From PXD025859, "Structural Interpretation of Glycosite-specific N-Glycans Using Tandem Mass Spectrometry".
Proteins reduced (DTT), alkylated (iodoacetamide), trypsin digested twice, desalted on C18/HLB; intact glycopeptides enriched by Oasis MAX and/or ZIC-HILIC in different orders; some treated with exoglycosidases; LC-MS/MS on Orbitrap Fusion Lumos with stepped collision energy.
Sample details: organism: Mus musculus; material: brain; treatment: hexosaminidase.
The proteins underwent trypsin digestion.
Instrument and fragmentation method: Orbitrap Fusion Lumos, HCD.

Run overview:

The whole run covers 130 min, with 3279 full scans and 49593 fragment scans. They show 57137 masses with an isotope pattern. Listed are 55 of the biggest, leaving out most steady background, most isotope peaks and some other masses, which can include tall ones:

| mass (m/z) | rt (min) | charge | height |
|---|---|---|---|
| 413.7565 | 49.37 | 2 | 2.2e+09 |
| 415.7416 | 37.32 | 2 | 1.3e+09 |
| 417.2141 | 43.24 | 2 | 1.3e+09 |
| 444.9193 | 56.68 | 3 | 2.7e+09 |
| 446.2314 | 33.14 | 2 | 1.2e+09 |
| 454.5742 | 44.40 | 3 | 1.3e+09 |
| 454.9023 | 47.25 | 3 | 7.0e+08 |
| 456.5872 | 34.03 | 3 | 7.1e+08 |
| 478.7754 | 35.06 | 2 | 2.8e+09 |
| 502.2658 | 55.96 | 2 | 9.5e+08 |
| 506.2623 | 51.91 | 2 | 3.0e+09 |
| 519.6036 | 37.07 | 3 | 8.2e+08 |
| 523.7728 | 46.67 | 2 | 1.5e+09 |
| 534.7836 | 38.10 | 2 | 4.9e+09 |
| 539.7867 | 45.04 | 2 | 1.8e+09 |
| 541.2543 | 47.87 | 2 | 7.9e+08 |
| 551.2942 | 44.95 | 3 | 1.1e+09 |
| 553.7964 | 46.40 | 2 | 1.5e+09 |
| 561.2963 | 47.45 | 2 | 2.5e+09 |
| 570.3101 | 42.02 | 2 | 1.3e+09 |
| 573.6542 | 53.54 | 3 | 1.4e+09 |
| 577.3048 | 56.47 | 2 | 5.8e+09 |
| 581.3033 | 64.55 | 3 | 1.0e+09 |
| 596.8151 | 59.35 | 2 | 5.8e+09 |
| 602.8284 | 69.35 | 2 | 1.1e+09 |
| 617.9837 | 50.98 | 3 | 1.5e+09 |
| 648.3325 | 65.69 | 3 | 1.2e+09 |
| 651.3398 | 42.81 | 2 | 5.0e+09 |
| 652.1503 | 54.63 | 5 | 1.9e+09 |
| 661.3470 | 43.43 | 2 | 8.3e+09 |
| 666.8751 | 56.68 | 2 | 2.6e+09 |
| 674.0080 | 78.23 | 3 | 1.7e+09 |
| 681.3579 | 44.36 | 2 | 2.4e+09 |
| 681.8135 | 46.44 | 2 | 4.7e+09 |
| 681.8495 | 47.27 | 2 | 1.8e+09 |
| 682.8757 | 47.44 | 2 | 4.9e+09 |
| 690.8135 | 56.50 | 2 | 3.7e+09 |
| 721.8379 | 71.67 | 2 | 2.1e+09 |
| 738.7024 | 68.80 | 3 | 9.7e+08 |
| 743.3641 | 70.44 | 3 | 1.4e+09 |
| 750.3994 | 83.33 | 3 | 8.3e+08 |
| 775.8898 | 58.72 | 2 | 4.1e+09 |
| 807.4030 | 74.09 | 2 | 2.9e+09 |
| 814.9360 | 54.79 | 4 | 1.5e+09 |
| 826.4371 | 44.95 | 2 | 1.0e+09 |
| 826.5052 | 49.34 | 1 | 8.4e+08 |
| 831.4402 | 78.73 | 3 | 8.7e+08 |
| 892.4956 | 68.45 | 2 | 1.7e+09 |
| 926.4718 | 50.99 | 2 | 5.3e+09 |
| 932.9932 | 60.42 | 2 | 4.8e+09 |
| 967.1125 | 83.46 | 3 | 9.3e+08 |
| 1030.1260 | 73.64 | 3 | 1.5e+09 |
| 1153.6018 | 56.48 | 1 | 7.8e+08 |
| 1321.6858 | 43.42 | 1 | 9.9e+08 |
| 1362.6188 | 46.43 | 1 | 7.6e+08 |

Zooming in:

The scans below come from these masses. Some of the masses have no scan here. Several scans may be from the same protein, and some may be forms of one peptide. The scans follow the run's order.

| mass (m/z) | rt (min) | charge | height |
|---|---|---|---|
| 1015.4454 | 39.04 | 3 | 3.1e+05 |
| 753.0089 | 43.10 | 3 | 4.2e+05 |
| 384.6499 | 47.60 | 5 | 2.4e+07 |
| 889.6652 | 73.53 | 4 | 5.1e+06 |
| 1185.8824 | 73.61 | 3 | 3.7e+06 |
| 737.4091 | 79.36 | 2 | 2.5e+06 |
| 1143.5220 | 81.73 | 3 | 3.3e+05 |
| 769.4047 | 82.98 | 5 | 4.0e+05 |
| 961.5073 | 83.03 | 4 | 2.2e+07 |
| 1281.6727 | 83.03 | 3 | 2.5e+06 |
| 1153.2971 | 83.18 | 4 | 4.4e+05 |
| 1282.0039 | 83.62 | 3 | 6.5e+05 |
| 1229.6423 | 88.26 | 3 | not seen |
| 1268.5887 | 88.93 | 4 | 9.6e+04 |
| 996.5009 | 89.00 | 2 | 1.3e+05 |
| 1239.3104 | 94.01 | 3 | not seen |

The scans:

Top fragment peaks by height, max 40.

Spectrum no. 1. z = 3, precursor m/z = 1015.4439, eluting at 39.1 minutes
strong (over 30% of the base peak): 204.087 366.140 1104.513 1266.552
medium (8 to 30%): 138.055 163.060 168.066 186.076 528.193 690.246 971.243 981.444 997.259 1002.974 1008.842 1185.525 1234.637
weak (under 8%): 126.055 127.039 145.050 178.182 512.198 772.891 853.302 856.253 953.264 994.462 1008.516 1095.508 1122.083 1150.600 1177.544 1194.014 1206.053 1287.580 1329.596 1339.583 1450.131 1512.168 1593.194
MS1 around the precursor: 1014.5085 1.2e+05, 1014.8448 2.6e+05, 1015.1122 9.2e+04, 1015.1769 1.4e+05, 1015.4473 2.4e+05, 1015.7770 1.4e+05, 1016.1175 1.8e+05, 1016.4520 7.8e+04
Candidate: no reliable match

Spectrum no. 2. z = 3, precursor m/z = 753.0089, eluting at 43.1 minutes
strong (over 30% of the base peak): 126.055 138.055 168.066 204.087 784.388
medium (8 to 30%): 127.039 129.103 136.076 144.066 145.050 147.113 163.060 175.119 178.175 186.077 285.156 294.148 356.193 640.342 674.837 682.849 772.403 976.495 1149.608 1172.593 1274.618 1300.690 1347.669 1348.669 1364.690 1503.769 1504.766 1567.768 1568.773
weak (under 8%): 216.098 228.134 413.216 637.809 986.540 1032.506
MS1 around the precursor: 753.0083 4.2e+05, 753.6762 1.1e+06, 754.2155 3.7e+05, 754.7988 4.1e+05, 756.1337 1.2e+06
Candidate: TN[Glycan:HexNAc2Hex3]YTLHVIEM[Oxidation]K (prob. 90%)
Source protein: Glutamate receptor 1 (Gria1, P23818)
Identified fragments: oxonium HexNAc fragment at 138.055; oxonium HexNAc at 204.087; oxonium HexNAc-2H2O at 168.066; Y1 2+ at 784.388; y1-H2O at 129.103; oxonium HexNAc-H2O at 186.077; Y0 at 1364.690; Y1 isotope at 1568.773; Y1 at 1567.768; Y0 2+ at 682.849; y1 at 147.113; y2 at 294.148; oxonium HexNAc fragment at 144.066; y9 at 1149.608; y6 at 772.403; imm Y at 136.076; b2 at 216.098; y8 at 986.540

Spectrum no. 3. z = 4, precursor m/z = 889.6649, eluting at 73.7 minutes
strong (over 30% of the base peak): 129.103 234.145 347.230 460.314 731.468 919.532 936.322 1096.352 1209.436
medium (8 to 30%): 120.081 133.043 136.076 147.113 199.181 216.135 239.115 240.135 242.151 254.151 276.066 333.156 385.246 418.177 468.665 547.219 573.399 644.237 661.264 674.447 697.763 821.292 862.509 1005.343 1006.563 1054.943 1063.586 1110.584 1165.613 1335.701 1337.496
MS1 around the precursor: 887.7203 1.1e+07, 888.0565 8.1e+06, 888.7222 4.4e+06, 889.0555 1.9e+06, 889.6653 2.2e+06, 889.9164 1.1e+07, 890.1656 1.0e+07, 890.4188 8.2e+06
Candidate: KEC[Carbamidomethyl]ENC[Carbamidomethyl]DC[Carbamidomethyl]LQGFQLTHSLGGGTGSGMGTLLISK (prob. 99%)
Source protein: Tubulin beta-3 chain (Tubb3, Q9ERD7) (or a close relative)
Identified fragments: y7 at 731.468; y2 at 234.145; b8 at 1096.352; y9 at 919.532; b7 at 936.322; y3 at 347.230; y1-H2O at 129.103; b9 at 1209.436; y4 at 460.314; y11 at 1063.586; y8 at 862.509; y10 at 1006.563; imm C(cam) at 133.043; y5 at 573.399; imm F at 120.081; y1 at 147.113; int(GTLL) at 385.246; y6 at 674.447; b5 at 661.264; b10 at 1337.496; b4 at 547.219; int(TH) at 239.115; b6 at 821.292; b2-H2O at 240.135; b7 2+ at 468.665; y15 at 1335.701; int(LQ) at 242.151; int(QGF) at 333.156; b5-NH3 at 644.237; y2-H2O at 216.135; b11 2+ at 697.763; int(C[Carbamidomethyl]D) at 276.066; b3 at 418.177

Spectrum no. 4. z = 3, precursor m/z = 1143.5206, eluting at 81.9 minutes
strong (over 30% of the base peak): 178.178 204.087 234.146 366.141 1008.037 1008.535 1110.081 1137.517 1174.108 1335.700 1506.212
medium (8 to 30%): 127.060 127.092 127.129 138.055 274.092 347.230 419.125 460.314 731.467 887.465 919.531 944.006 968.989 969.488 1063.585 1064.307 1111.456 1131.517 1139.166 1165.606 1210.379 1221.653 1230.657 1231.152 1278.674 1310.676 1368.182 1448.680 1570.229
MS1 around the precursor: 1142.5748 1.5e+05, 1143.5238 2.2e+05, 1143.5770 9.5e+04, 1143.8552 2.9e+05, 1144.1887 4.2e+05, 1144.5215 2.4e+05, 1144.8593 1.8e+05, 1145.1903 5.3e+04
Against scan 3, this peptide measures about 127.09 Da lighter. The peaks in common include that scan's y2, y3, y4, y7, y9, y11 and y15. Moved by the same mass: scan 3's b10 to 1210.379 (b9 here).
Candidate: EC[Carbamidomethyl]EN[Deamidated]C[Carbamidomethyl]DC[Carbamidomethyl]LQGFQLTHSLGGGTGSGMGTLLISK (prob. 80%) / EC[Carbamidomethyl]ENC[Carbamidomethyl]DC[Carbamidomethyl]LQGFQLTHSLGGGTGSGMGTLLISK as its M+1 isotope (prob. 20%)
The extra dalton could be deamidation or an isotope peak.
Source protein: Tubulin beta-3 chain (Tubb3, Q9ERD7) (or a close relative)
Identified fragments (best match): y23 2+ at 1110.081; p-H2O 3+ at 1137.517; y15 at 1335.700; y21 2+ isotope at 1008.535; y2 at 234.146; y24 2+ at 1174.108; y21 2+ at 1008.037; y25 2+ isotope at 1231.152; y20 2+ at 944.006; y11 at 1063.585; y19 2+ at 887.465; y27 2+ at 1368.182; b9 at 1210.379; y26 2+ at 1310.676; y7 at 731.467; y25 2+ at 1230.657; y3 at 347.230; y24-NH3 2+ at 1165.606; y4 at 460.314; y14 at 1278.674; b3 at 419.125; b8-H2O at 1064.307; y30 2+ at 1570.229; y13 at 1221.653; y9 at 919.531

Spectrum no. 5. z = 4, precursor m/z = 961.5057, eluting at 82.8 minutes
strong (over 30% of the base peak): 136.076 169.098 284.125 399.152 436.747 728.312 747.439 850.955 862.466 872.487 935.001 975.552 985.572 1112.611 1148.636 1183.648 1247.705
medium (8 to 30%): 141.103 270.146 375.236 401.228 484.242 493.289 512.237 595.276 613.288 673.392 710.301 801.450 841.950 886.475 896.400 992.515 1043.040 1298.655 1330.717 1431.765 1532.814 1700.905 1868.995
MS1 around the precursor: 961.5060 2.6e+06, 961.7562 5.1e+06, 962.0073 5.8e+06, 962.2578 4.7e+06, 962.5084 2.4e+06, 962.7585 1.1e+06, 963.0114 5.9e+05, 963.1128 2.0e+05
Candidate: KGSITSVQAIYVPADDLTDPAPATTFAHLDATTVLSR (prob. 99%)
Source protein: ATP synthase F(1) complex catalytic subunit beta, mitochondrial (Atp5f1b, P56480)
Identified fragments: int(PADD) at 399.152; b9 at 872.487; b10 at 985.572; y16 2+ at 850.955; y18 2+ at 935.001; imm Y at 136.076; b11 at 1148.636; b12 at 1247.705; y10 at 1112.611; y7 at 747.439; int(PAD) at 284.125; y8 at 862.466; y9 at 975.552; b9 2+ at 436.747; b2-NH3 at 169.098; y11 at 1183.648; y16 at 1700.905; b8 at 801.450; int(PADDL) at 512.237; y18 at 1868.995; b7 at 673.392; y12 at 1330.717; b8 2+ at 401.228; y13 at 1431.765; y25 2+ at 1298.655; y17 2+ at 886.475; y19 2+ at 992.515; y20 2+ at 1043.040; y3 at 375.236; int(PADDLT) at 613.288; int(PAT) at 270.146; b10 2+ at 493.289; y14 at 1532.814; y16-H2O 2+ at 841.950

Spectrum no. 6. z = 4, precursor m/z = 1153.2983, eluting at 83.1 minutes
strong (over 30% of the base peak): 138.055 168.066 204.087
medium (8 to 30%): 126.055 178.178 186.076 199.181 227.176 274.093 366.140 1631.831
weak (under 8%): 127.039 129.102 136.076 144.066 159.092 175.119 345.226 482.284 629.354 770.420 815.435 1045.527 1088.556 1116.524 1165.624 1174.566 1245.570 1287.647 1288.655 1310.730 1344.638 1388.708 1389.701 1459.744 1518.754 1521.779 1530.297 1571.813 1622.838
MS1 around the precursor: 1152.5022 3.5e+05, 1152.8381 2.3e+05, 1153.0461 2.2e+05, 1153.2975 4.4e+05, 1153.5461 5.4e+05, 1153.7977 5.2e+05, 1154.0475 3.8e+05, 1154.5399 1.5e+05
Candidate: ILLQDLSSSAHHLANATLETEWFHGLR, glycosylated (about 1550 Da of glycan, composition uncertain), taking the precursor as the M+1 isotope peak (prob. 90%)
Source protein: Metabotropic glycine receptor (Gpr158, Q8C419)
Identified fragments: oxonium HexNAc fragment at 138.055; oxonium HexNAc at 204.087; oxonium HexNAc-2H2O at 168.066; oxonium HexNAc-H2O at 186.076; Y1 2+ at 1631.831; oxonium HexHexNAc at 366.140; b2 at 227.176; a2 at 199.181; Y0 2+ at 1530.297; oxonium HexNAc fragment at 144.066; y8 at 1045.527; y9 at 1174.566; y1 at 175.119; y11 isotope at 1389.701; y6 at 815.435; y3 at 345.226; y10 isotope at 1288.655; y10 at 1287.647; y12 at 1459.744; y4 at 482.284; y11 at 1388.708; imm W at 159.092; y5 at 629.354; b11 at 1165.624

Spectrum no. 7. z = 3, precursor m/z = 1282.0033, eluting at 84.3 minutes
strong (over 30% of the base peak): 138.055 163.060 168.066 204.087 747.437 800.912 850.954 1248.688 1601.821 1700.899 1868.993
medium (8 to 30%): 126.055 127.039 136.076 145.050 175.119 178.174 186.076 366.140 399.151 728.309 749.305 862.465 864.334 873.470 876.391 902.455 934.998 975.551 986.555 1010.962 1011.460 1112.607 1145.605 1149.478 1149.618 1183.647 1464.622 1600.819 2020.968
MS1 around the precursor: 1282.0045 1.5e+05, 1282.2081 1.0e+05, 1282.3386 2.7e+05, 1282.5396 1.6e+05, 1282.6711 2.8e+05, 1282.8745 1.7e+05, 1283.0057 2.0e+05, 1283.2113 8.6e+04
Against scan 5, the neutral mass is about 0.99 Da heavier. Shared peaks include scan 5's y8, y9, y10, y11, y16, y16 2+, y18 and y18 2+. Shifted by that mass: scan 5's b9 to 873.470, b10 to 986.555, b11 to 1149.618, b12 to 1248.688.
Candidate: KGSITSVQ[Deamidated]AIYVPADDLTDPAPATTFAHLDATTVLSR (prob. 80%)
Source protein: ATP synthase F(1) complex catalytic subunit beta, mitochondrial (Atp5f1b, P56480), if the peptide is right
Identified fragments: y16 at 1700.899; b12 at 1248.688; y16 2+ at 850.954; y7 at 747.437; y18 at 1868.993; b10 at 986.555; y10 at 1112.607; y18 2+ at 934.998; int(PADD) at 399.151; b11 at 1149.618; y9 at 975.551; y11 at 1183.647; y8 at 862.465; y1 at 175.119; b9 at 873.470; imm Y at 136.076

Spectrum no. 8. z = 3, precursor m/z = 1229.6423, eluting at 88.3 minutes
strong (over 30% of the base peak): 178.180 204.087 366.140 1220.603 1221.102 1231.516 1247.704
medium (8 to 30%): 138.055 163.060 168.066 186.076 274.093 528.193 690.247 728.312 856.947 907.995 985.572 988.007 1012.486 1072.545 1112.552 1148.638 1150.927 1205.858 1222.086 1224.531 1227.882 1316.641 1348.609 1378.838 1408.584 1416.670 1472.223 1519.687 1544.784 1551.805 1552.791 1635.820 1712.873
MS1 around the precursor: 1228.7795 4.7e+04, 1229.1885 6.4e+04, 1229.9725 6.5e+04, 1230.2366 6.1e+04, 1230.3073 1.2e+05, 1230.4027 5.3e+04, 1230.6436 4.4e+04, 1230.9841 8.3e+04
Compared with scan 5, the neutral mass is about 156.09 Da lighter. The peaks in common include that scan's b10, b11 and b12. Moved by the same mass, divided by the ion's charge: scan 5's y16 to 1544.784 (y15 here), y18 to 1712.873 (y17 here), y18 2+ to 856.947 (y17 2+ here), y25 2+ to 1220.603 (y24 2+ here).
Candidate: KGSITSVQAIYVPADDLTDPAPATTFAHLDATTVLS (prob. 60%)
Source protein: ATP synthase F(1) complex catalytic subunit beta, mitochondrial (Atp5f1b, P56480), if the peptide is right
Identified fragments: b12 at 1247.704; y24 2+ isotope at 1221.102; y24 2+ at 1220.603; b10 at 985.572; b11 at 1148.638; y15 at 1544.784; b19 2+ at 988.007; y17 2+ at 856.947; y17 at 1712.873

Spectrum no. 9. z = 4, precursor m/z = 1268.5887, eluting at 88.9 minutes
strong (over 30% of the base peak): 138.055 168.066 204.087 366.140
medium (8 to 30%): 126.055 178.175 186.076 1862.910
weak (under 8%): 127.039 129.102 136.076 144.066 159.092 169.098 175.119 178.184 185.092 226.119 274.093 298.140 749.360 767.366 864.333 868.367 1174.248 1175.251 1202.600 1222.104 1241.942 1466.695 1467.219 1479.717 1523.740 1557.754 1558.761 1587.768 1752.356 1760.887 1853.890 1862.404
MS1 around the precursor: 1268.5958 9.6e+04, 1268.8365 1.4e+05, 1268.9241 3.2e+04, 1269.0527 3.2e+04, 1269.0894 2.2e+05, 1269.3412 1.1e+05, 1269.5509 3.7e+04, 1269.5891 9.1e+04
Candidate: unassigned

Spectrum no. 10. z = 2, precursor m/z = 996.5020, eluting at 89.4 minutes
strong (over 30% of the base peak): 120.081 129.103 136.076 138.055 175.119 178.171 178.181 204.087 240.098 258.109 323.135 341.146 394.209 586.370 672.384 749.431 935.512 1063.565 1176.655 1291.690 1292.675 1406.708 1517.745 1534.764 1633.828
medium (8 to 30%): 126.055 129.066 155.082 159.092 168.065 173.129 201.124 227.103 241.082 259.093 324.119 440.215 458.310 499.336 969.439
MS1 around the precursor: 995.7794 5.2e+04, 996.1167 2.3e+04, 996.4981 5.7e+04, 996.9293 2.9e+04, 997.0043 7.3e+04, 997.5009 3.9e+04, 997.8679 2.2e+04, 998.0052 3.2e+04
Candidate: EQTVQDDLQWYQALVR (prob. 99%)
Source protein: Metabotropic glycine receptor (Gpr158, Q8C419)
Identified fragments: y12 at 1534.764; y7 at 935.512; y11 at 1406.708; b3-H2O at 341.146; y6 at 749.431; y1 at 175.119; imm Y at 136.076; b2-H2O at 240.098; y8 at 1063.565; y9 at 1176.655; y10 at 1291.690; b2 at 258.109; y12-NH3 at 1517.745; y13 at 1633.828; y5 at 586.370; imm W at 159.092; y4 at 458.310; b2-NH3 at 241.082; int(TV) at 201.124; int(TV-CO) at 173.129; b4-H2O at 440.215

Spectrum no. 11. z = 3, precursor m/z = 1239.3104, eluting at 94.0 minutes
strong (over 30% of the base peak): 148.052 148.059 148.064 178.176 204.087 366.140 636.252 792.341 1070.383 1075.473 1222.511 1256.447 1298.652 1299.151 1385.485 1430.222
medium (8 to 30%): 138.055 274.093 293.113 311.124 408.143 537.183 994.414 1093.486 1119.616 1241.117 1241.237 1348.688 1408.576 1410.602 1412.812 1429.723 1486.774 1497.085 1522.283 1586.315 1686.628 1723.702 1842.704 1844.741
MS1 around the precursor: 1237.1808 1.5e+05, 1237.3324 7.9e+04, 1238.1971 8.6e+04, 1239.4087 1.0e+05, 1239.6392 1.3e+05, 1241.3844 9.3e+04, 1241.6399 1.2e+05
Candidate: no peptide assigned

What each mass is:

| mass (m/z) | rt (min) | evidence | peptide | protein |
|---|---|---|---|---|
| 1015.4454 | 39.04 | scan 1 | unlabelled | - |
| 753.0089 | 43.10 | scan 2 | TN[Glycan:HexNAc2Hex3]YTLHVIEM[Oxidation]K | Gria1 |
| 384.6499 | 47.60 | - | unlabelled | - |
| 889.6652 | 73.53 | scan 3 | KEC[Carbamidomethyl]ENC[Carbamidomethyl]DC[Carbamidomethyl]LQGFQLTHSLGGGTGSGMGTLLISK | Tubb3 (or a close relative) |
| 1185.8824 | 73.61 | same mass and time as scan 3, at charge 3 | KEC[Carbamidomethyl]ENC[Carbamidomethyl]DC[Carbamidomethyl]LQGFQLTHSLGGGTGSGMGTLLISK | Tubb3 (or a close relative) |
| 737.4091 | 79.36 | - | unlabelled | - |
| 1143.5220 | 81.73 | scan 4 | EC[Carbamidomethyl]EN[Deamidated]C[Carbamidomethyl]DC[Carbamidomethyl]LQGFQLTHSLGGGTGSGMGTLLISK (uncertain) | Tubb3 (or a close relative) |
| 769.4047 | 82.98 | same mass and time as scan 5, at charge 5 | KGSITSVQAIYVPADDLTDPAPATTFAHLDATTVLSR | Atp5f1b |
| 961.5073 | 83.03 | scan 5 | KGSITSVQAIYVPADDLTDPAPATTFAHLDATTVLSR | Atp5f1b |
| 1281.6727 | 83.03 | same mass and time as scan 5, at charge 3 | KGSITSVQAIYVPADDLTDPAPATTFAHLDATTVLSR | Atp5f1b |
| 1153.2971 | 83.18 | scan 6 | ILLQDLSSSAHHLANATLETEWFHGLR with an N-glycan of about 1550 Da, composition not settled, taking the precursor as the M+1 isotope peak | Gpr158 |
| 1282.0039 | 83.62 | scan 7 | KGSITSVQ[Deamidated]AIYVPADDLTDPAPATTFAHLDATTVLSR (uncertain) | Atp5f1b, if the peptide is right |
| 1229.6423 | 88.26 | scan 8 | KGSITSVQAIYVPADDLTDPAPATTFAHLDATTVLS (uncertain) | Atp5f1b, if the peptide is right |
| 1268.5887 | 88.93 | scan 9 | unlabelled | - |
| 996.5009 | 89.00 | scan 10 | EQTVQDDLQWYQALVR | Gpr158 |
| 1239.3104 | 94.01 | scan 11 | unlabelled | - |

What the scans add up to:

- Scans 3 and 4: 2 peptides of Tubulin beta-3 chain (Tubb3, Q9ERD7). These scans cover residues 122-154 of its 450 residues. Each could also come from a close relative.
- Scans 6 and 10: 2 peptides of Metabotropic glycine receptor (Gpr158, Q8C419). These scans cover residues 147-162 and 201-227 of its 1200 residues.